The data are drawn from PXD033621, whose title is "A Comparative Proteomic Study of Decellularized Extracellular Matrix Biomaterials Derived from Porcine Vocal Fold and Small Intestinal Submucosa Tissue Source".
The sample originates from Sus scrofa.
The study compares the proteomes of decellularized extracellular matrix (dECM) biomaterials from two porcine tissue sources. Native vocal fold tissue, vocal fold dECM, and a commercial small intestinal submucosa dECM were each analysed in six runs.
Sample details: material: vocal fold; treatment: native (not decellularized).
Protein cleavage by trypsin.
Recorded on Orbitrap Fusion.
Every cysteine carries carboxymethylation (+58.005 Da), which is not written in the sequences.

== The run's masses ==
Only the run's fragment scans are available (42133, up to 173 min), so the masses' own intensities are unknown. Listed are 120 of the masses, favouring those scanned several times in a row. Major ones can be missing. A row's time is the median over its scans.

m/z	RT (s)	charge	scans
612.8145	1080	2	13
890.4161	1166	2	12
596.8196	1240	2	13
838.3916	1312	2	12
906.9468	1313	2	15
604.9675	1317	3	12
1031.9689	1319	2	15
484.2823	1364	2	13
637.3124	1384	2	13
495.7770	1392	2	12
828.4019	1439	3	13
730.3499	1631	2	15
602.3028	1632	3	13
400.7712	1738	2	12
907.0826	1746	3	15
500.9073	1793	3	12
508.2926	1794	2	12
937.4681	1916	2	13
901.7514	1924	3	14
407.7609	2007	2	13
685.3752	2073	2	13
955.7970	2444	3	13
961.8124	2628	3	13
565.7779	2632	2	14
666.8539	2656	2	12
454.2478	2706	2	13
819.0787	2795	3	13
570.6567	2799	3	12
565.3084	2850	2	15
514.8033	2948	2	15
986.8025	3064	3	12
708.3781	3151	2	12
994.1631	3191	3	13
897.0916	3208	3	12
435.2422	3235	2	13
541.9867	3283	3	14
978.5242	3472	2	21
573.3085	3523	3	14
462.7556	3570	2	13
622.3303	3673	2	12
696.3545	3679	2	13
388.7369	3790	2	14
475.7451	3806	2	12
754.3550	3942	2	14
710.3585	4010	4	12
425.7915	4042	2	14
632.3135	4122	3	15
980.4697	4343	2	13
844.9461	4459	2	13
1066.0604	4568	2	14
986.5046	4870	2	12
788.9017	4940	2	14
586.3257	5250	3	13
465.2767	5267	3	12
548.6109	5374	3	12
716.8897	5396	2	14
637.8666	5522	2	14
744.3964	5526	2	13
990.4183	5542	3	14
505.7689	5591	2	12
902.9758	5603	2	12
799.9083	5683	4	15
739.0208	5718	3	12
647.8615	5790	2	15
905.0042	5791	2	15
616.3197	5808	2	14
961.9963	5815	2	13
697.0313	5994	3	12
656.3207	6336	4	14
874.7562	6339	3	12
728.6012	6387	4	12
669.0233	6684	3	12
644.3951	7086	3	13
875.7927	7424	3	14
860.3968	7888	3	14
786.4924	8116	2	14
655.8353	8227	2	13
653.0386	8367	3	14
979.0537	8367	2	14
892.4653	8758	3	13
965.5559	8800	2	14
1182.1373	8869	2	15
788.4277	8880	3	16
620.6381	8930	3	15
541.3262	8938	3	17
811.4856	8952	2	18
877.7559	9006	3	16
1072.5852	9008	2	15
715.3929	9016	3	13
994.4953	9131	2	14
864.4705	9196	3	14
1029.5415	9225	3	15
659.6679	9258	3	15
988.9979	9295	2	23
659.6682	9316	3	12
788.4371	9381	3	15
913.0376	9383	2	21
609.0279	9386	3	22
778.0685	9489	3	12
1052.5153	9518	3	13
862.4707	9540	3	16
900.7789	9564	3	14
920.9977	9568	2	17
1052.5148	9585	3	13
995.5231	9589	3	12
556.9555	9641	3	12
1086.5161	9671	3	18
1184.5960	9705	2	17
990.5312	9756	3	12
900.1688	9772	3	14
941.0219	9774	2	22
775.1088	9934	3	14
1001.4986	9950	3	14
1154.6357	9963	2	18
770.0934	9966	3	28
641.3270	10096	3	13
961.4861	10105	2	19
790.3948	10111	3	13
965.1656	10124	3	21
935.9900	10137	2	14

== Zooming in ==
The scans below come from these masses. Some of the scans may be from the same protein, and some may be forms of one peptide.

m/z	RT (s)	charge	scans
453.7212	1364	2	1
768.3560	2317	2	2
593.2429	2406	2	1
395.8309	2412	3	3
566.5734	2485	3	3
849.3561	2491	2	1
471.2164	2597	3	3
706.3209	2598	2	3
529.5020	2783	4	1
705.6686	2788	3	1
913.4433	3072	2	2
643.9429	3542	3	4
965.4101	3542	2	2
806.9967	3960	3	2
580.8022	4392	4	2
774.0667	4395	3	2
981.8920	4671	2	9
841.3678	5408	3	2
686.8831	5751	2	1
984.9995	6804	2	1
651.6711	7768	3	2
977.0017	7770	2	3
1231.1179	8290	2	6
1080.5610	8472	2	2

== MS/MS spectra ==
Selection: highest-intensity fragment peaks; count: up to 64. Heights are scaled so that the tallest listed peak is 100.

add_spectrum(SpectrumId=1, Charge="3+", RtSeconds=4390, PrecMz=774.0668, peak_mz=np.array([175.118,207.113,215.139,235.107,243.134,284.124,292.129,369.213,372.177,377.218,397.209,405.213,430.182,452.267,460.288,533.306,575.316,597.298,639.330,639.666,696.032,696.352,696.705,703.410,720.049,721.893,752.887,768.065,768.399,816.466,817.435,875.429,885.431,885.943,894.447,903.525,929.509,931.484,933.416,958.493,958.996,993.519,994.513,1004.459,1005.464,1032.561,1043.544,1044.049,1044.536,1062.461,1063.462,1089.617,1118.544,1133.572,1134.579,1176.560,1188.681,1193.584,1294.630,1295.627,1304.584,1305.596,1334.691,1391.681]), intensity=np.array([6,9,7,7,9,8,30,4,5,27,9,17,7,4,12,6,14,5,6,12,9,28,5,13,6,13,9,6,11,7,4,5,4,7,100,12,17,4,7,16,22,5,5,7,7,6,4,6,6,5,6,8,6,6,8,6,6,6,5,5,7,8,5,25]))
Assigned peaks: 175.118 (y1); 207.113 (a2); 215.139 (internal TI); 235.107 (b2); 243.134 (internal EL); 284.124 (internal PGE); 292.129 (b3); 377.218 (a4); 397.209 (internal PGEL); 405.213 (b4); 452.267 (y8^2); 460.288 (y4); 533.306 (b5); 575.316 (y5); 597.298 (y10^2); 696.032 (y19^3); 696.352 (y12^2); 703.410 (y6); 752.887 (y13^2); 768.065 (prec-H2O^3); 768.399 (prec-H2O^3+i); 894.447 (y16^2); 903.525 (y8); 929.509 (b9); 958.493 (y17^2); 958.996 (y17^2+i); 1032.561 (y9); 1043.544 (y19^2); 1044.049 (y19^2+i); 1176.560 (y10-NH3); 1193.584 (y10); 1294.630 (y11); 1295.627 (y11+i); 1391.681 (y12)
Assignment: YAGLKPGELPTCESLKDTIAR
Confidence in the match: near certain
Protein: Phosphoglycerate mutase (PGAM2, B5KJG2)

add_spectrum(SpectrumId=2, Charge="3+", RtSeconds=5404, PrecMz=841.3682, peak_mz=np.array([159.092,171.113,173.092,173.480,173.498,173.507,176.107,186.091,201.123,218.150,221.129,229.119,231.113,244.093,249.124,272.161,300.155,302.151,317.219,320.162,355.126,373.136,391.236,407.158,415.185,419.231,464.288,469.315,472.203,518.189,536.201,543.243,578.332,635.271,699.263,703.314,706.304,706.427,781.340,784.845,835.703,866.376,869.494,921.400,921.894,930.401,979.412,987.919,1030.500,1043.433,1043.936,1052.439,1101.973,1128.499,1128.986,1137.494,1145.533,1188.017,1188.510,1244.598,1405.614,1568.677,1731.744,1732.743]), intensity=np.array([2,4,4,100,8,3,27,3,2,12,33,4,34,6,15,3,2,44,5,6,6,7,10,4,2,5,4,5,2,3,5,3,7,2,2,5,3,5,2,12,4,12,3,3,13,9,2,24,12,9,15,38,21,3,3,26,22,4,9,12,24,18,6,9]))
Assigned peaks: 171.113 (internal AV); 173.092 (internal TA); 201.123 (y2-NH3); 218.150 (y2); 221.129 (a2); 229.119 (internal VE); 231.113 (b2-H2O); 244.093 (internal DQ); 249.124 (b2); 272.161 (internal TAV); 300.155 (internal AVE); 302.151 (b3-H2O); 317.219 (y3); 320.162 (b3); 355.126 (internal EDQ-H2O); 373.136 (internal EDQ); 391.236 (a4); 407.158 (internal DQY); 415.185 (internal AVED); 419.231 (b4); 464.288 (y4); 472.203 (internal VEDQ); 536.201 (internal EDQY); 578.332 (y5); 703.314 (y11^2); 706.427 (y6); 784.845 (y12^2); 835.703 (prec-NH3^3); 866.376 (y13^2); 869.494 (y7); 921.400 (y14-H2O^2); 921.894 (y14-NH3^2); 930.401 (y14^2); 979.412 (y15-NH3^2); 987.919 (y15^2); 1030.500 (y8); 1043.433 (y16-H2O^2); 1043.936 (y16-NH3^2); 1052.439 (y16^2); 1101.973 (y17^2); 1128.499 (y9-NH3); 1128.986 (y18-NH3^2); 1137.494 (y18^2); 1145.533 (y9); 1188.017 (y19^2); 1188.510 (b19^2); 1244.598 (y10); 1405.614 (y11); 1568.677 (y12); 1731.744 (y13); 1732.743 (y13+i)
Assignment: FTAVEDQYYCVDCYKNFVAK
Confidence in the match: near certain
Protein: Four and a half LIM domains protein 1 (F6PXR6)

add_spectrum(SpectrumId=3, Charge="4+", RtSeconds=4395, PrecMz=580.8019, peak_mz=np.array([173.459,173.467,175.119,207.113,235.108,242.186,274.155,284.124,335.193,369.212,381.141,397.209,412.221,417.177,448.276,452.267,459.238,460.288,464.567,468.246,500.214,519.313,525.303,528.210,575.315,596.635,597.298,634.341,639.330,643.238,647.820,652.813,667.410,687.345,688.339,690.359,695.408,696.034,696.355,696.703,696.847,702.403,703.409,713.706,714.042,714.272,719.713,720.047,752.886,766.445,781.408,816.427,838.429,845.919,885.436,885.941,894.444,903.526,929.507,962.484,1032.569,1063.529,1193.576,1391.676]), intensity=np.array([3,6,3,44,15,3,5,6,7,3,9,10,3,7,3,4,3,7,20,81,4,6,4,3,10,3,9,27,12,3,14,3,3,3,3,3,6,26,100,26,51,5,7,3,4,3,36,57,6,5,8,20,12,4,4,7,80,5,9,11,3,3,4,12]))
The same neutral mass as scan 1, at another charge and at about the same time. Shared peaks include that scan's y8^2, y9, y10, y10^2, y12, y13^2, y16^2 and y19^3.
Assigned peaks: 175.119 (y1); 207.113 (a2); 235.108 (b2); 242.186 (internal LK); 284.124 (internal PGE); 335.193 (b7-H2O^2); 397.209 (internal PGEL); 412.221 (internal KPGE); 452.267 (y8^2); 460.288 (y4); 464.567 (y12^3); 575.315 (y5); 596.635 (y16^3); 597.298 (y10^2); 639.330 (y17^3); 647.820 (y11^2); 687.345 (y12-H2O^2); 696.034 (y19^3); 703.409 (y6); 719.713 (y20^3); 720.047 (y20^3+i); 752.886 (y13^2); 816.427 (b8); 845.919 (y15^2); 885.436 (y16-H2O^2); 885.941 (y16-NH3^2); 894.444 (y16^2); 903.526 (y8); 929.507 (b9); 1032.569 (y9); 1193.576 (y10); 1391.676 (y12)
Assignment: YAGLKPGELPTCESLKDTIAR
Confidence in the match: near certain
Protein: Phosphoglycerate mutase (PGAM2, B5KJG2)

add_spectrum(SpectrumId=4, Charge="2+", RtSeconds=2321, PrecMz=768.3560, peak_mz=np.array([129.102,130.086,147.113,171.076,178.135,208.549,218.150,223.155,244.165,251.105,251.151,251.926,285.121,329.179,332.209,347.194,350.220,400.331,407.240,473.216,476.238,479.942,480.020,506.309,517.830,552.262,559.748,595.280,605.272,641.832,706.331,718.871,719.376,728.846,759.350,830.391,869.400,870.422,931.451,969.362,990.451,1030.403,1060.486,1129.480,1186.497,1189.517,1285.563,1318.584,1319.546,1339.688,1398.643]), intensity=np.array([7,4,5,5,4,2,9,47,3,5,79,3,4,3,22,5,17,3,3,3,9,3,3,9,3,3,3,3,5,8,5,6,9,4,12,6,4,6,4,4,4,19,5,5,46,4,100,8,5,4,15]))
Assigned peaks: 129.102 (y1-H2O); 130.086 (y1-NH3); 147.113 (y1); 218.150 (y2); 223.155 (a2); 251.151 (b2); 329.179 (y3-H2O); 332.209 (b3-H2O); 347.194 (y3); 350.220 (b3); 407.240 (b4); 476.238 (y4); 506.309 (b5); 605.272 (y5); 706.331 (y6); 759.350 (prec-H2O^2); 830.391 (b7); 869.400 (y7); 931.451 (b8); 1030.403 (y8); 1060.486 (b9); 1129.480 (y9); 1186.497 (y10); 1189.517 (b10); 1285.563 (y11); 1318.584 (b11); 1398.643 (y12)
Assignment: HLVGVCYTEEEAK
Confidence in the match: near certain
Protein: Cytochrome c1, heme protein, mitochondrial (CYC1, A0A287AZF9)

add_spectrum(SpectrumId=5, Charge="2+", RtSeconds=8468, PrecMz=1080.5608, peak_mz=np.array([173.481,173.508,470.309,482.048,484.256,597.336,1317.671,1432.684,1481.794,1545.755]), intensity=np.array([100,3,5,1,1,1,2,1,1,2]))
Assigned peaks: 470.309 (y4); 484.256 (b4-H2O); 597.336 (b5-H2O); 1317.671 (y11); 1432.684 (y12); 1545.755 (y13)
Assignment: TLWTILDGTDQM(+15.99)WLPVVR
Confidence in the match: toss-up
Protein: Phosphoglycerate mutase (PGAM2, B5KJG2), if the peptide is right

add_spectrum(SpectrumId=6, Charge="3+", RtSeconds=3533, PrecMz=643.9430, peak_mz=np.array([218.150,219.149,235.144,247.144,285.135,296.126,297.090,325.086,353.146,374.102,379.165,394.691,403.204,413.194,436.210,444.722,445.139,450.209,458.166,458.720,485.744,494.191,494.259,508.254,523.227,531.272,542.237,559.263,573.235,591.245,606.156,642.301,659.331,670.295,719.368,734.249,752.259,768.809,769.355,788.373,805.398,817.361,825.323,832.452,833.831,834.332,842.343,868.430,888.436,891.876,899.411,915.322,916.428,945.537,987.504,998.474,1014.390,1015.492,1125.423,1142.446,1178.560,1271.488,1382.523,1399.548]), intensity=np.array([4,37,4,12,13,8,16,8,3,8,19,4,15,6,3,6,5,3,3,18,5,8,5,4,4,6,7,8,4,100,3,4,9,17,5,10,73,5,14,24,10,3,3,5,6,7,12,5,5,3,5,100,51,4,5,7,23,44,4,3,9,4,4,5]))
Assigned peaks: 218.150 (y2); 219.149 (a2); 247.144 (b2); 285.135 (internal FH); 296.126 (y5^2); 297.090 (internal YC-CO); 325.086 (internal YC); 374.102 (internal CPD); 379.165 (y3); 394.691 (b6^2); 413.194 (internal FHQ); 445.139 (internal PDCA); 450.209 (b7-NH3^2); 458.166 (y7^2); 458.720 (b7^2); 494.191 (y4); 508.254 (b8^2); 523.227 (internal HQEQ); 531.272 (b4); 542.237 (internal FHQE); 573.235 (y5-H2O); 591.245 (y5); 642.301 (b5-NH3); 659.331 (b5); 670.295 (b10^2); 734.249 (y6-H2O); 752.259 (y6); 768.809 (y12^2); 788.373 (b6); 833.831 (y13-NH3^2); 834.332 (y13-NH3^2+i); 842.343 (y13^2); 888.436 (a7); 891.876 (y14^2); 899.411 (b7-NH3); 915.322 (y7); 916.428 (b7); 987.504 (a8); 998.474 (b8-NH3); 1014.390 (y8); 1015.492 (b8); 1125.423 (y9-NH3); 1142.446 (y9); 1178.560 (b9); 1271.488 (y10); 1382.523 (y11-NH3); 1399.548 (y11)
Assignment: FVFHQEQVYCPDCAK
Confidence in the match: near certain
Protein: Four and a half LIM domains protein 1 (F6PXR6)

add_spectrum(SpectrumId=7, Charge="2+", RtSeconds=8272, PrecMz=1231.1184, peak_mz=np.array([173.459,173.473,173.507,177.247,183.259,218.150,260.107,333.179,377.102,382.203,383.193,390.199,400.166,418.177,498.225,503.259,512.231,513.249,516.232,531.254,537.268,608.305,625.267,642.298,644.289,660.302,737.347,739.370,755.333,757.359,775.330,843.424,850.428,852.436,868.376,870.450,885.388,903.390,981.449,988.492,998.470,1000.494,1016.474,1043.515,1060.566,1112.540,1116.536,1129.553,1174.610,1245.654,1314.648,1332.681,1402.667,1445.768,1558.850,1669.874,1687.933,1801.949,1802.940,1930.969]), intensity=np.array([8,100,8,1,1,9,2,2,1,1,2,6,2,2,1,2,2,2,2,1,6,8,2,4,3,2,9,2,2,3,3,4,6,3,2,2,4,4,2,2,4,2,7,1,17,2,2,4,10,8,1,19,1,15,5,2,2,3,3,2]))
Assigned peaks: 218.150 (y2); 885.388 (b8-H2O); 903.390 (b8); 988.492 (a9); 998.470 (b9-H2O); 1016.474 (b9); 1445.768 (y12); 1558.850 (y13)
Assignment: IFSHSIGCLFVLLNGFLCYAK
Confidence in the match: toss-up
Protein: Uncharacterized protein (A0A8D1FMD9), if the peptide is right

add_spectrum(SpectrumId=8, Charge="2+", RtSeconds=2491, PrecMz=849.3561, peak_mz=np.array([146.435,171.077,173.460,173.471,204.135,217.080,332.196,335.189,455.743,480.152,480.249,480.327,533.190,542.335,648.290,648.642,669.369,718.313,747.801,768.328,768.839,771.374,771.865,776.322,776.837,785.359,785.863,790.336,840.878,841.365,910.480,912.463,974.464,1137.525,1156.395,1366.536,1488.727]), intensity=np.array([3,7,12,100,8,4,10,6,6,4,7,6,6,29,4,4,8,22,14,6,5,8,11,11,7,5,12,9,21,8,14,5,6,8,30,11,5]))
Assigned peaks: 204.135 (y2); 332.196 (y3); 542.335 (y5); 718.313 (y11^2); 747.801 (b11^2); 776.322 (b12^2); 974.464 (y8); 1156.395 (b8); 1366.536 (b10)
Assignment: FDCHYCRDPLQGK
Confidence in the match: near certain
Protein: Four and a half LIM domains protein 1 (F6PXR6)

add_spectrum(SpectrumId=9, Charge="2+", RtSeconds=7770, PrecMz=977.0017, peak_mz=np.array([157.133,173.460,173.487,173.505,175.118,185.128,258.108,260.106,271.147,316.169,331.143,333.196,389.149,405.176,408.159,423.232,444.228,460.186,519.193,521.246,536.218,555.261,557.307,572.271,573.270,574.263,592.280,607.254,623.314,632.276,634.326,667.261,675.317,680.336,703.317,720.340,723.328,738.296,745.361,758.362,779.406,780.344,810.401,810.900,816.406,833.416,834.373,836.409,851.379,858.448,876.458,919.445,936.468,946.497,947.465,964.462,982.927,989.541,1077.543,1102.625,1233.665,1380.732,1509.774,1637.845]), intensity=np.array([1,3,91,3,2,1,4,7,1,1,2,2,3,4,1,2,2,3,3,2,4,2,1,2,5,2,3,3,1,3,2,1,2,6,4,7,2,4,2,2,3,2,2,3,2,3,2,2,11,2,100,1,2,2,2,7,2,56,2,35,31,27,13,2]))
Assigned peaks: 157.133 (a2); 175.118 (y1); 185.128 (b2); 258.108 (internal QE); 260.106 (internal MQ); 316.169 (b3); 331.143 (internal AMQ); 389.149 (internal MQE); 405.176 (internal QEF); 408.159 (internal EFM); 423.232 (y3); 444.228 (b4); 460.186 (internal AMQE); 521.246 (internal EFMI); 536.218 (internal MQEF); 555.261 (b5-H2O); 573.270 (b5); 623.314 (y5); 680.336 (y6); 703.317 (b6-NH3); 720.340 (b6); 779.406 (y7); 810.900 (y14-NH3^2); 851.379 (b7); 858.448 (y8-H2O); 876.458 (y8); 936.468 (a8); 964.462 (b8); 989.541 (y9); 1077.543 (b9); 1102.625 (y10); 1233.665 (y11); 1380.732 (y12); 1509.774 (y13); 1637.845 (y14)
Assignment: LAMQEFMILPVGAETFR
Confidence in the match: near certain
Protein: phosphopyruvate hydratase (A0A4X1W8R1)

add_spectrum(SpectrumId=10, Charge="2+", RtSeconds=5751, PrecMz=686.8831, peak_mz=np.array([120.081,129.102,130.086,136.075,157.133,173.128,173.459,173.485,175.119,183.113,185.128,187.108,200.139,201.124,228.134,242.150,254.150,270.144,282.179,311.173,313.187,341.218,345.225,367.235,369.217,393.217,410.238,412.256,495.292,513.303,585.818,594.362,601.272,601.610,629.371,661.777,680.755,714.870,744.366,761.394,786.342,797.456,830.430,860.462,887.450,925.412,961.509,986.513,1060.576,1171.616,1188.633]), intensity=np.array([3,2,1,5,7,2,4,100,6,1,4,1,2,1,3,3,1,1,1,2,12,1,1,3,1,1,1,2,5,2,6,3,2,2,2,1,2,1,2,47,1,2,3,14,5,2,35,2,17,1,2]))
Assigned peaks: 120.081 (imm. F); 157.133 (a2); 173.128 (internal VT-CO); 175.119 (y1); 183.113 (internal VT-H2O); 185.128 (b2); 200.139 (internal QV-CO); 201.124 (internal VT); 228.134 (internal QV); 242.150 (internal LQ); 311.173 (internal VPN); 313.187 (b3); 341.218 (internal LQV); 412.256 (b4); 495.292 (b5-H2O); 513.303 (b5); 585.818 (y10-H2O^2); 594.362 (b6-H2O); 744.366 (y6-NH3); 761.394 (y6); 860.462 (y7); 961.509 (y8); 1060.576 (y9); 1171.616 (y10-NH3); 1188.633 (y10)
Assignment: ALQVTVPNFLDR
Confidence in the match: near certain
Protein: BPI fold containing family B member 2 (BPIFB2, A0A5G2RIT7)

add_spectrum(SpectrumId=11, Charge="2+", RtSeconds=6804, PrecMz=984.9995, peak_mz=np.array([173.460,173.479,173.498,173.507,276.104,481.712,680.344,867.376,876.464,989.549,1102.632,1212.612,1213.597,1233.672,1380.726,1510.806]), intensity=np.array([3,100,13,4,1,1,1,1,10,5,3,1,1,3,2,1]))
Relative to scan 9, the neutral mass is about 16.00 Da heavier. Shared peaks include scan 9's y6, y8, y9, y10, y11 and y12. Shifted by that mass: that scan's b7 to 867.376.
Assigned peaks: 680.344 (y6); 867.376 (b7); 876.464 (y8); 989.549 (y9); 1102.632 (y10); 1233.672 (y11); 1380.726 (y12)
Assignment: LAM(+15.99)QEFMILPVGAETFR
Confidence in the match: very likely
Protein: phosphopyruvate hydratase (A0A4X1W8R1)

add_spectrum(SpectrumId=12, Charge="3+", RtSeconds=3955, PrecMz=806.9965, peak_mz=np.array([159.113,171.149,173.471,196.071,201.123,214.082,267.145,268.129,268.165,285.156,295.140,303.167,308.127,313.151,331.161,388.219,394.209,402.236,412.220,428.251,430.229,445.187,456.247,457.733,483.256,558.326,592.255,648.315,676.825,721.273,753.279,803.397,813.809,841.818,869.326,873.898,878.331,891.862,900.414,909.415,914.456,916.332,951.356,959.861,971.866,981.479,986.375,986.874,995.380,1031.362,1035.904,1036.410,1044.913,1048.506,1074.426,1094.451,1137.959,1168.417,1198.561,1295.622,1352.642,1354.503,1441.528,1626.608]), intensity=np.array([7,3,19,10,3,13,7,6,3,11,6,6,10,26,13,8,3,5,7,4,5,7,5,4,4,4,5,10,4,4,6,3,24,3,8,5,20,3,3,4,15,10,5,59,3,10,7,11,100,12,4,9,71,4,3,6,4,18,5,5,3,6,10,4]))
Assigned peaks: 214.082 (b3-H2O); 303.167 (a4); 308.127 (y2); 313.151 (b4-H2O); 331.161 (b4); 402.236 (a5); 412.220 (b5-H2O); 430.229 (b5); 445.187 (y3); 483.256 (b6-H2O); 592.255 (y4); 721.273 (y10^2); 813.809 (y12^2); 869.326 (y13-H2O^2); 878.331 (y13^2); 916.332 (y6); 951.356 (y14-NH3^2); 959.861 (y14^2); 986.375 (y15-H2O^2); 986.874 (y15-NH3^2); 995.380 (y15^2); 1031.362 (y7); 1035.904 (y16-H2O^2); 1036.410 (y16-NH3^2); 1044.913 (y16^2); 1094.451 (y17^2); 1137.959 (y18^2); 1168.417 (y8); 1354.503 (y9); 1441.528 (y10); 1626.608 (y12)
Assignment: GSSVVAYEGQSWHDYCFHCK
Confidence in the match: near certain
Protein: Four and a half LIM domains protein 1 (F6PXR6)

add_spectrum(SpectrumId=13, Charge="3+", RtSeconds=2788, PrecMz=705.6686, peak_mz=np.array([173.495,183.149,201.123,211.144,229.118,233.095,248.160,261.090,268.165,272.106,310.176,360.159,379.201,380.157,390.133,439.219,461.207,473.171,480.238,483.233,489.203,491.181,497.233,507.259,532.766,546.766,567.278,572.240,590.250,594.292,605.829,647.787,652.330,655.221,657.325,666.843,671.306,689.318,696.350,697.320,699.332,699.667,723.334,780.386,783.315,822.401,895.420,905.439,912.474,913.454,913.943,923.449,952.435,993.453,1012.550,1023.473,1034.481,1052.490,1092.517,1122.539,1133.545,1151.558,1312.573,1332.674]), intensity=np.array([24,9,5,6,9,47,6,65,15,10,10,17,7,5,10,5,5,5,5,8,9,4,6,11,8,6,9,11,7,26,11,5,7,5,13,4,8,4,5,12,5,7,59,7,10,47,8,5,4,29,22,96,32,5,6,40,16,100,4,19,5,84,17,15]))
Assigned peaks: 272.106 (b2-H2O); 310.176 (y2); 439.219 (y3); 497.233 (b8^2); 546.766 (b9^2); 652.330 (y5); 655.221 (b5); 666.843 (y12^2); 699.667 (prec-H2O^3); 723.334 (b13-H2O^2); 780.386 (y6); 783.315 (b6); 895.420 (y7); 952.435 (y8); 993.453 (b8); 1023.473 (y9); 1092.517 (b9); 1122.539 (y10); 1332.674 (y12)
Assignment: CKGCFKPIVAGDQNVEYK
Confidence in the match: near certain
Protein: Four and a half LIM domains protein 1 (F6PXR6)
Likely co-fragmented peptide: VCVETVESGAMTK/2 at m/z 706.33, with 248.160 (y2); 261.090 (b2); 360.159 (b3); 379.201 (y3); 489.203 (b4); 507.259 (y5); 590.250 (b5); 594.292 (y6); 689.318 (b6); 822.401 (y8); 923.449 (y9); 1052.490 (y10); 1151.558 (y11); 1312.573 (y12)

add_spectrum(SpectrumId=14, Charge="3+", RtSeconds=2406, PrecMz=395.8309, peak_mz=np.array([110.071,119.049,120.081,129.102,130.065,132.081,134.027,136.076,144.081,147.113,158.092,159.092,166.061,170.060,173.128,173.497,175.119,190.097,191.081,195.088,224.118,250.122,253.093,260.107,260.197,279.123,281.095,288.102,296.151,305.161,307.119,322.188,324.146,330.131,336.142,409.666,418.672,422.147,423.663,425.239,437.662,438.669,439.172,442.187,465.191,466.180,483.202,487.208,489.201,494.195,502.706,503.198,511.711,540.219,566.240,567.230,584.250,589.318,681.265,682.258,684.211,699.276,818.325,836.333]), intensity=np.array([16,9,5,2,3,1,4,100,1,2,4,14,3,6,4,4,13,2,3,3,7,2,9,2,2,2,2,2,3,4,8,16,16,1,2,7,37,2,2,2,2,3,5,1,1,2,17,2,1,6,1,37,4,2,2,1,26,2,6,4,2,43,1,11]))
Assigned peaks: 110.071 (imm. H); 120.081 (imm. F); 136.076 (imm. Y); 158.092 (y1-NH3); 159.092 (imm. W); 175.119 (y1); 253.093 (internal HD); 296.151 (internal WH-CO); 305.161 (y2-NH3); 322.188 (y2); 324.146 (internal WH); 409.666 (y6-H2O^2); 418.672 (y6^2); 439.172 (internal WHD); 465.191 (y3-H2O); 466.180 (y3-NH3); 483.202 (y3); 487.208 (b3); 502.706 (y7-H2O^2); 503.198 (y7-NH3^2); 511.711 (y7^2); 540.219 (internal WHDT); 566.240 (y4-H2O); 584.250 (y4); 681.265 (y5-H2O); 699.276 (y5); 818.325 (y6-H2O); 836.333 (y6)
Assignment: YWHDTCFR
Confidence in the match: near certain
Protein: Four and a half LIM domains protein 1 (F6PXR6)

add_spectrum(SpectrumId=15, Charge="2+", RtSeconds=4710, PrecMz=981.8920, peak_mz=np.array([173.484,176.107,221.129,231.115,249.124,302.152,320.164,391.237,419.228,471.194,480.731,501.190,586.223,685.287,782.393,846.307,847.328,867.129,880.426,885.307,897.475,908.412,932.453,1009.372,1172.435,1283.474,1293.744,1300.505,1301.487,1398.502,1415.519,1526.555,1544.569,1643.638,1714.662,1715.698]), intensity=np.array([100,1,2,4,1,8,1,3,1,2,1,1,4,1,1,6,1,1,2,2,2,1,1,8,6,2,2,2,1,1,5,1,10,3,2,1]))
Compared with scan 2, the neutral mass is about 559.31 Da lighter. Shared peaks include scan 2's b2, b3 and b4. Shifted by that mass: that scan's y8 to 471.194 (y3 here), y9 to 586.223 (y4 here), y10 to 685.287 (y5 here), y11 to 846.307 (y6 here), y12 to 1009.372 (y7 here).
Assigned peaks: 221.129 (a2); 231.115 (b2-H2O); 249.124 (b2); 302.152 (b3-H2O); 320.164 (b3); 391.237 (a4); 419.228 (b4); 471.194 (y3); 586.223 (y4); 685.287 (y5); 846.307 (y6); 1009.372 (y7); 1172.435 (y8); 1283.474 (y9-NH3); 1300.505 (y9); 1398.502 (y10-NH3); 1415.519 (y10); 1526.555 (y11-H2O); 1544.569 (y11); 1643.638 (y12); 1714.662 (y13)
Assignment: FTAVEDQYYCVDCYK
Confidence in the match: near certain
Protein: Four and a half LIM domains protein 1 (F6PXR6)

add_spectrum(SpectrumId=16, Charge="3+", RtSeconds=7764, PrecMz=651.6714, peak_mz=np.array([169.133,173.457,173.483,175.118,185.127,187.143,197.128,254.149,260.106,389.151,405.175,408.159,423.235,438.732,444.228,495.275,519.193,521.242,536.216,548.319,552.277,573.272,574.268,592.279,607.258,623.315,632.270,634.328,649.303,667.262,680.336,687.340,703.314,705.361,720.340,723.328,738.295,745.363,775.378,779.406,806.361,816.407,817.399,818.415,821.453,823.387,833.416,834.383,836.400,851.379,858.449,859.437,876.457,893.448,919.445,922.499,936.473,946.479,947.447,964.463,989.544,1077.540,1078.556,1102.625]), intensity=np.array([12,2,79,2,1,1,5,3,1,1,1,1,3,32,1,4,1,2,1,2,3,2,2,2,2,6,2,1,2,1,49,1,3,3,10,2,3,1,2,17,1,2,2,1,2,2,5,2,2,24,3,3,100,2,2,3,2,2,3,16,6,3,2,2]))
The same neutral mass as scan 9, at another charge and at about the same time. Recurring here: that scan's y1, y3, y5, y6, y7, y8, y9 and y10.
Assigned peaks: 169.133 (internal PV-CO); 175.118 (y1); 185.127 (b2); 197.128 (internal PV); 254.149 (internal PVG); 260.106 (internal MQ); 389.151 (internal MQE); 405.175 (internal QEF); 408.159 (internal EFM); 423.235 (y3); 438.732 (y8^2); 444.228 (b4); 495.275 (y9^2); 521.242 (internal EFMI); 536.216 (internal MQEF); 552.277 (y4); 573.272 (b5); 623.315 (y5); 680.336 (y6); 703.314 (b6-NH3); 720.340 (b6); 779.406 (y7); 823.387 (a7); 851.379 (b7); 858.449 (y8-H2O); 859.437 (y8-NH3); 876.457 (y8); 936.473 (a8); 964.463 (b8); 989.544 (y9); 1077.540 (b9); 1102.625 (y10)
Assignment: LAMQEFMILPVGAETFR
Confidence in the match: near certain
Protein: phosphopyruvate hydratase (A0A4X1W8R1)

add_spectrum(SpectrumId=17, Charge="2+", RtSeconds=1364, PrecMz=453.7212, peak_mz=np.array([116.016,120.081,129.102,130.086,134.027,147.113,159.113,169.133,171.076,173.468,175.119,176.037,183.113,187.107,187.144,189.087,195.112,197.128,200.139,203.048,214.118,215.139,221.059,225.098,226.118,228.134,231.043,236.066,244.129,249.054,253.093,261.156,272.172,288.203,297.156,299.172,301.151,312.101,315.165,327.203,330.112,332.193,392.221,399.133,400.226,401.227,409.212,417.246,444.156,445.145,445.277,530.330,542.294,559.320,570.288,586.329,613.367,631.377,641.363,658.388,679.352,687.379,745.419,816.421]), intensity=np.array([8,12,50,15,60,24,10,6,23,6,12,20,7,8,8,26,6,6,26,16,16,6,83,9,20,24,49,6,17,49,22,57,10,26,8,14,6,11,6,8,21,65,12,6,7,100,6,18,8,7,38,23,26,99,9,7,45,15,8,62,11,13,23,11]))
Assigned peaks: 129.102 (y1-H2O); 130.086 (y1-NH3); 134.027 (a1); 147.113 (y1); 159.113 (internal SV-CO); 187.107 (internal SV); 200.139 (internal NL-CO); 214.118 (internal VN); 221.059 (a2); 228.134 (internal NL); 231.043 (b2-H2O); 244.129 (y2-NH3); 249.054 (b2); 261.156 (y2); 299.172 (internal NLA); 301.151 (internal SVN); 315.165 (y3-NH3); 327.203 (internal VNL); 330.112 (b3-H2O); 332.193 (y3); 444.156 (b4-H2O); 445.277 (y4); 542.294 (y5-NH3); 559.320 (y5); 641.363 (y6-NH3); 658.388 (y6); 745.419 (y7)
Assignment: CSVNLANK
Confidence in the match: near certain
Protein: Four and a half LIM domains protein 1 (F6PXR6)

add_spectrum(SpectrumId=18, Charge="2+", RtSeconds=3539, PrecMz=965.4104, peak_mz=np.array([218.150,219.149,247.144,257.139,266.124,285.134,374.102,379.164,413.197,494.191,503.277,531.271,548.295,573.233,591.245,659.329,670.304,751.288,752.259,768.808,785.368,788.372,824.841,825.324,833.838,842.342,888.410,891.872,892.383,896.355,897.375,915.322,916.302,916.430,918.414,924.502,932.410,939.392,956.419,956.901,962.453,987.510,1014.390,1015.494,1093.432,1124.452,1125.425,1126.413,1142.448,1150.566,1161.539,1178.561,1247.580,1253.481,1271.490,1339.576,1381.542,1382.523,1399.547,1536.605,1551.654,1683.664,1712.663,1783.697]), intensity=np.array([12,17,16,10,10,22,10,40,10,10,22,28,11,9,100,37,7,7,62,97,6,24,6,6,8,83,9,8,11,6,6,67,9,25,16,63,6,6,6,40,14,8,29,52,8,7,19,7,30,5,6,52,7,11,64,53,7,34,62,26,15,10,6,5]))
Same neutral mass as scan 6, at another charge and at about the same time. Recurring here: that scan's y7, y8, y9, y10, y11, y12^2, y13^2 and y14^2.
Assigned peaks: 218.150 (y2); 219.149 (a2); 247.144 (b2); 257.139 (internal FH-CO); 266.124 (internal HQ); 285.134 (internal FH); 374.102 (internal CPD); 379.164 (y3); 494.191 (y4); 503.277 (a4); 531.271 (b4); 573.233 (y5-H2O); 591.245 (y5); 659.329 (b5); 752.259 (y6); 768.808 (y12^2); 788.372 (b6); 842.342 (y13^2); 891.872 (y14^2); 915.322 (y7); 916.430 (b7); 956.901 (prec-NH3^2); 987.510 (a8); 1014.390 (y8); 1015.494 (b8); 1125.425 (y9-NH3); 1142.448 (y9); 1150.566 (a9); 1161.539 (b9-NH3); 1178.561 (b9); 1253.481 (y10-H2O); 1271.490 (y10); 1339.576 (b10); 1381.542 (y11-H2O); 1382.523 (y11-NH3); 1399.547 (y11); 1536.605 (y12); 1551.654 (b12); 1683.664 (y13); 1712.663 (b13); 1783.697 (b14)
Assignment: FVFHQEQVYCPDCAK
Confidence in the match: near certain
Protein: Four and a half LIM domains protein 1 (F6PXR6)

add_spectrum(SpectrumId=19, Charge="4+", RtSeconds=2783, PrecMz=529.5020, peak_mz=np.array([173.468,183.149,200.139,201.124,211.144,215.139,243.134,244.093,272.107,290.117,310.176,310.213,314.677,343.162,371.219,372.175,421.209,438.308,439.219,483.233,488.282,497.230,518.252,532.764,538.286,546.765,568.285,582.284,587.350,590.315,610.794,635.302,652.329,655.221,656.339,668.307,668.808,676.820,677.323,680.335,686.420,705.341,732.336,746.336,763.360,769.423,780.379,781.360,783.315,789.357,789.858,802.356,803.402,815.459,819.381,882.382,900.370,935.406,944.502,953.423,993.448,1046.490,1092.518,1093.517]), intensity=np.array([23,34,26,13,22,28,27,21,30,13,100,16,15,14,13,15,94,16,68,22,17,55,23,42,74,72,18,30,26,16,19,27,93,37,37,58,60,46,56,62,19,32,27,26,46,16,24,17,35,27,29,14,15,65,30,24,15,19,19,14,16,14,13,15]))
The same neutral mass as scan 13, in a different charge state and at about the same time. Shared peaks include scan 13's b6, b8, b8^2, b9, b9^2, y2, y3 and y5.
Assigned peaks: 183.149 (internal PI-CO); 211.144 (internal PI); 244.093 (internal DQ); 272.107 (b2-H2O); 290.117 (b2); 310.176 (y2); 310.213 (internal PIV); 343.162 (internal NVE); 421.209 (y3-H2O); 438.308 (internal KPIV); 439.219 (y3); 497.230 (b8^2); 538.286 (y4); 546.765 (b9^2); 582.284 (b10^2); 610.794 (b11^2); 635.302 (y5-NH3); 652.329 (y5); 655.221 (b5); 668.307 (b12^2); 668.808 (b12^2+i); 732.336 (b13^2); 763.360 (y6-NH3); 783.315 (b6); 789.357 (b14^2); 789.858 (b14^2+i); 935.406 (y8-NH3); 993.448 (b8); 1092.518 (b9); 1093.517 (b9+i)
Assignment: CKGCFKPIVAGDQNVEYK
Confidence in the match: near certain
Protein: Four and a half LIM domains protein 1 (F6PXR6)
Likely co-fragmented peptide: IEEVVLEAR/2 at m/z 529.30, with 243.134 (b2); 372.175 (b3); 488.282 (y4); 587.350 (y5); 686.420 (y6); 815.459 (y7); 944.502 (y8)

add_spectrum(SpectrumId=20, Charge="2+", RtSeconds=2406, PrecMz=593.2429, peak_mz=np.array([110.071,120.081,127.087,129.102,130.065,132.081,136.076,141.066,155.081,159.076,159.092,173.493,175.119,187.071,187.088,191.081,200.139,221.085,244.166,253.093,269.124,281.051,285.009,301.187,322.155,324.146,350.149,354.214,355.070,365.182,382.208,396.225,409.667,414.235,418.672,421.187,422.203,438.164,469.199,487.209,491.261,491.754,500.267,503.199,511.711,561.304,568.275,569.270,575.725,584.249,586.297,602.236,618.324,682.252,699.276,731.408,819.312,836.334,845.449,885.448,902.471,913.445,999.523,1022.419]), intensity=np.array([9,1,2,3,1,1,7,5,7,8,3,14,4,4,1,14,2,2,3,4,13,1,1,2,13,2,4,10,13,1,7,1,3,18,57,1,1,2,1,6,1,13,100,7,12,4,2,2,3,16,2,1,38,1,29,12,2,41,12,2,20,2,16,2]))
The same neutral mass as scan 14, at another charge and at about the same time. Recurring here: scan 14's b3, y1, y4, y5, y6, y6^2 and y7^2.
Assigned peaks: 110.071 (imm. H); 120.081 (imm. F); 136.076 (imm. Y); 159.092 (imm. W); 175.119 (y1); 322.155 (a2); 350.149 (b2); 409.667 (y6-H2O^2); 418.672 (y6^2); 469.199 (b3-H2O); 487.209 (b3); 503.199 (y7-NH3^2); 511.711 (y7^2); 584.249 (y4); 602.236 (b4); 682.252 (y5-NH3); 699.276 (y5); 819.312 (y6-NH3); 836.334 (y6); 1022.419 (y7)
Assignment: YWHDTCFR
Confidence in the match: near certain
Protein: Four and a half LIM domains protein 1 (F6PXR6)

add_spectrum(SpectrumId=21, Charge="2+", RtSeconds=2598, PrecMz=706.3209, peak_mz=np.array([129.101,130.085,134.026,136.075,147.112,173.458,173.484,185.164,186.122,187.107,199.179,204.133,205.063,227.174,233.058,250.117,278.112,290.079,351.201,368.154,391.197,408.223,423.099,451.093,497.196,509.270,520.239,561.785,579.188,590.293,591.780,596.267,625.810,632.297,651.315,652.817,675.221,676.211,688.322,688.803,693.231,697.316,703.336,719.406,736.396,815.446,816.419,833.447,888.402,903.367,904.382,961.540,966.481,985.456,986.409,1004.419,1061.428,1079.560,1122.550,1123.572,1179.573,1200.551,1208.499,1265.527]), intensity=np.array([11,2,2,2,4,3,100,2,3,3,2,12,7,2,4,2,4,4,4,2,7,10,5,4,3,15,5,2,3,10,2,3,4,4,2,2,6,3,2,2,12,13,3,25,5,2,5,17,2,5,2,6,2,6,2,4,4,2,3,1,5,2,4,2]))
Assigned peaks: 129.101 (y1-H2O); 130.085 (y1-NH3); 134.026 (a1); 147.112 (y1); 186.122 (y2-H2O); 187.107 (y2-NH3); 204.133 (y2); 205.063 (a2); 233.058 (b2); 290.079 (b3); 351.201 (y3); 391.197 (y4-NH3); 408.223 (y4); 423.099 (a4); 451.093 (b4); 509.270 (y5); 561.785 (y10^2); 579.188 (b5); 590.293 (y11^2); 625.810 (y12^2); 675.221 (b6-H2O); 693.231 (b6); 697.316 (prec-H2O^2); 719.406 (y7); 816.419 (y8-NH3); 833.447 (y8); 903.367 (b8); 961.540 (y9); 986.409 (b9-H2O); 1004.419 (b9); 1061.428 (b10); 1122.550 (y10); 1179.573 (y11); 1208.499 (b11); 1265.527 (b12)
Assignment: CAGCKNPITGFGK
Confidence in the match: near certain
Protein: Four and a half LIM domains protein 1 (F6PXR6)

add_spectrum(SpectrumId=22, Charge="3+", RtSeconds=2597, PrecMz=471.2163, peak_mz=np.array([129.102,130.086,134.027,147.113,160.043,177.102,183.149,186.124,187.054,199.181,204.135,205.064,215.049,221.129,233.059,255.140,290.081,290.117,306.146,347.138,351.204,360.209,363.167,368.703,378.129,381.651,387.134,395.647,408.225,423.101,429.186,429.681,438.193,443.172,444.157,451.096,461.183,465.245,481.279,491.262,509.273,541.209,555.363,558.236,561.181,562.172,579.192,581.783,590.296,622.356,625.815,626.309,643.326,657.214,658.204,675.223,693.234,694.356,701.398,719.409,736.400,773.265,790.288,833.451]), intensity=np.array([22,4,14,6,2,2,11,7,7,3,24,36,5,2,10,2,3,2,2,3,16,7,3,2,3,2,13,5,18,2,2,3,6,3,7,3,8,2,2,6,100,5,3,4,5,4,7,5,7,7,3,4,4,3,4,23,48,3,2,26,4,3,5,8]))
The same neutral mass as scan 21, in a different charge state and at about the same time. The peaks in common include that scan's y2, y3, y4, y5, y7, y8, y11^2 and y12^2.
Assigned peaks: 129.102 (y1-H2O); 130.086 (y1-NH3); 134.027 (a1); 147.113 (y1); 186.124 (y2-H2O); 204.135 (y2); 205.064 (a2); 215.049 (b2-H2O); 233.059 (b2); 255.140 (y5^2); 290.081 (b3); 290.117 (internal CK); 306.146 (internal TGF); 347.138 (internal GCK); 351.204 (y3); 360.209 (y7^2); 363.167 (internal TGFG); 387.134 (b7-NH3^2); 395.647 (b7^2); 408.225 (y4); 423.101 (a4); 451.096 (b4); 461.183 (internal GCKN); 481.279 (y9^2); 491.262 (y5-H2O); 509.273 (y5); 561.181 (b5-H2O); 579.192 (b5); 581.783 (y11-NH3^2); 590.296 (y11^2); 622.356 (y6); 625.815 (y12^2); 675.223 (b6-H2O); 693.234 (b6); 701.398 (y7-H2O); 719.409 (y7); 773.265 (b7-NH3); 790.288 (b7); 833.451 (y8)
Assignment: CAGCKNPITGFGK
Confidence in the match: near certain
Protein: Four and a half LIM domains protein 1 (F6PXR6)

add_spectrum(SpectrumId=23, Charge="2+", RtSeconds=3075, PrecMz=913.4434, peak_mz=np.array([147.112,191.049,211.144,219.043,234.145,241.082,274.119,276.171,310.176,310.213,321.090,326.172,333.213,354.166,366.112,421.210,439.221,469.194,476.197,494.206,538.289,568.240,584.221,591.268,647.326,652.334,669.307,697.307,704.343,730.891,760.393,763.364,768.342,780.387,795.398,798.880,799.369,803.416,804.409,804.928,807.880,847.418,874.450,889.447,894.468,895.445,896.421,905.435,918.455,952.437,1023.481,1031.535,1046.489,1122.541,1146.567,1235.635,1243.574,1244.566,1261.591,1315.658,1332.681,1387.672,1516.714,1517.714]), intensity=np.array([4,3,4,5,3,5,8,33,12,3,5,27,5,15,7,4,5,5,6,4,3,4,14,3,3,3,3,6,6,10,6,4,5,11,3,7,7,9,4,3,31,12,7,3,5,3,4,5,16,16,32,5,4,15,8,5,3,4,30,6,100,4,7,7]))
Relative to scan 19, this peptide measures about 289.11 Da lighter. The peaks in common include that scan's y2, y3, y4 and y5. Shifted by that mass: that scan's b5 to 366.112 (b3 here), b6 to 494.206 (b4 here), b8 to 704.343 (b6 here), b9 to 803.416 (b7 here).
Assigned peaks: 147.112 (y1); 191.049 (a2); 211.144 (internal PI); 219.043 (b2); 276.171 (internal FK); 310.176 (y2); 310.213 (internal PIV); 366.112 (b3); 421.210 (y3-H2O); 439.221 (y3); 476.197 (b4-H2O); 494.206 (b4); 538.289 (y4); 591.268 (b5); 652.334 (y5); 704.343 (b6); 730.891 (y13^2); 763.364 (y6-NH3); 780.387 (y6); 803.416 (b7); 874.450 (b8); 952.437 (y8); 1023.481 (y9); 1046.489 (b10); 1122.541 (y10); 1235.635 (y11); 1315.658 (y12-NH3); 1332.681 (y12); 1387.672 (b13); 1516.714 (b14); 1517.714 (b14+i)
Assignment: GCFKPIVAGDQNVEYK
Confidence in the match: near certain
Protein: Four and a half LIM domains protein 1 (F6PXR6)

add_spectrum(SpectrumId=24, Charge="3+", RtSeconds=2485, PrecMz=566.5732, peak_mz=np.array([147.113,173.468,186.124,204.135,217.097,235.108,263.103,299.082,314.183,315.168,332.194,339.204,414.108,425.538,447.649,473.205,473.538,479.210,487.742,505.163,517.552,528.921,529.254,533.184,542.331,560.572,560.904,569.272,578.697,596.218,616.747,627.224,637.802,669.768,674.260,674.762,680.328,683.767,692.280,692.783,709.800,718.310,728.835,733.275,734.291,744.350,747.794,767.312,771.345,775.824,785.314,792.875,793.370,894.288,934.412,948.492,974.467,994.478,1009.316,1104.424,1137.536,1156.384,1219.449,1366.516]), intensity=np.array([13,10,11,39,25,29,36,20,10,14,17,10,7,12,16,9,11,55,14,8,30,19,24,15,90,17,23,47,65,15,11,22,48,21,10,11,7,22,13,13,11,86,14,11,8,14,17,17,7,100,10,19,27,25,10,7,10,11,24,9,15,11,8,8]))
The same neutral mass as scan 8, at another charge and at about the same time. Shared peaks include scan 8's b8, b10, b11^2, y2, y3, y5, y8 and y11^2.
Assigned peaks: 147.113 (y1); 186.124 (y2-H2O); 204.135 (y2); 235.108 (a2); 263.103 (b2); 299.082 (internal CH); 314.183 (y3-H2O); 315.168 (y3-NH3); 332.194 (y3); 339.204 (internal PLQ); 414.108 (internal DCH); 425.538 (y10^3); 479.210 (y11^3); 487.742 (y8^2); 517.552 (y12^3); 542.331 (y5); 560.572 (prec-H2O^3); 560.904 (prec-NH3^3); 569.272 (y9^2); 578.697 (b8^2); 596.218 (internal YCRD); 627.224 (b9^2); 637.802 (y10^2); 674.762 (b10-H2O^2); 683.767 (b10^2); 709.800 (y11-NH3^2); 718.310 (y11^2); 747.794 (b11^2); 775.824 (y12^2); 974.467 (y8); 1137.536 (y9); 1156.384 (b8); 1366.516 (b10)
Assignment: FDCHYCRDPLQGK
Confidence in the match: near certain
Protein: Four and a half LIM domains protein 1 (F6PXR6)

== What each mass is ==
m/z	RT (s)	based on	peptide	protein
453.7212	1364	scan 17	CSVNLANK	Four and a half LIM domains protein 1 (F6PXR6)
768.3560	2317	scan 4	HLVGVCYTEEEAK	CYC1
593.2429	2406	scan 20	YWHDTCFR	Four and a half LIM domains protein 1 (F6PXR6)
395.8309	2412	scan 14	YWHDTCFR	Four and a half LIM domains protein 1 (F6PXR6)
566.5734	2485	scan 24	FDCHYCRDPLQGK	Four and a half LIM domains protein 1 (F6PXR6)
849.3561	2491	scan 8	FDCHYCRDPLQGK	Four and a half LIM domains protein 1 (F6PXR6)
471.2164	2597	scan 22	CAGCKNPITGFGK	Four and a half LIM domains protein 1 (F6PXR6)
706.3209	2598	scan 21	CAGCKNPITGFGK	Four and a half LIM domains protein 1 (F6PXR6)
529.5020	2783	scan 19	CKGCFKPIVAGDQNVEYK	Four and a half LIM domains protein 1 (F6PXR6)
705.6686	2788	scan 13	CKGCFKPIVAGDQNVEYK	Four and a half LIM domains protein 1 (F6PXR6)
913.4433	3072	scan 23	GCFKPIVAGDQNVEYK	Four and a half LIM domains protein 1 (F6PXR6)
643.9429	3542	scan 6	FVFHQEQVYCPDCAK	Four and a half LIM domains protein 1 (F6PXR6)
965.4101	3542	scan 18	FVFHQEQVYCPDCAK	Four and a half LIM domains protein 1 (F6PXR6)
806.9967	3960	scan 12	GSSVVAYEGQSWHDYCFHCK	Four and a half LIM domains protein 1 (F6PXR6)
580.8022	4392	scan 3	YAGLKPGELPTCESLKDTIAR	PGAM2
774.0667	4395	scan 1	YAGLKPGELPTCESLKDTIAR	PGAM2
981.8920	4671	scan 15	FTAVEDQYYCVDCYK	Four and a half LIM domains protein 1 (F6PXR6)
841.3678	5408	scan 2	FTAVEDQYYCVDCYKNFVAK	Four and a half LIM domains protein 1 (F6PXR6)
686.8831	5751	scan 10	ALQVTVPNFLDR	BPIFB2
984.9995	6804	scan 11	LAM(+15.99)QEFMILPVGAETFR	phosphopyruvate hydratase (A0A4X1W8R1)
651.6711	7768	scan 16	LAMQEFMILPVGAETFR	phosphopyruvate hydratase (A0A4X1W8R1)
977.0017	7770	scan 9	LAMQEFMILPVGAETFR	phosphopyruvate hydratase (A0A4X1W8R1)
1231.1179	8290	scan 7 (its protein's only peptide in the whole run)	IFSHSIGCLFVLLNGFLCYAK (only a guess)	Uncharacterized protein (A0A8D1FMD9), if the peptide is right (rests on one peptide)
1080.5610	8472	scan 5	TLWTILDGTDQM(+15.99)WLPVVR (uncertain)	PGAM2, if the peptide is right

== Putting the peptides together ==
- Scans 2, 6, 8, 12, 13, 14, 15, 17, 18, 19, 20, 21, 22, 23 and 24: 10 peptides of Four and a half LIM domains protein 1 (F6PXR6). These scans cover residues 49-61, 104-111, 145-162, 244-263, 265-297, 299-306 and 308-322 of its 324 residues.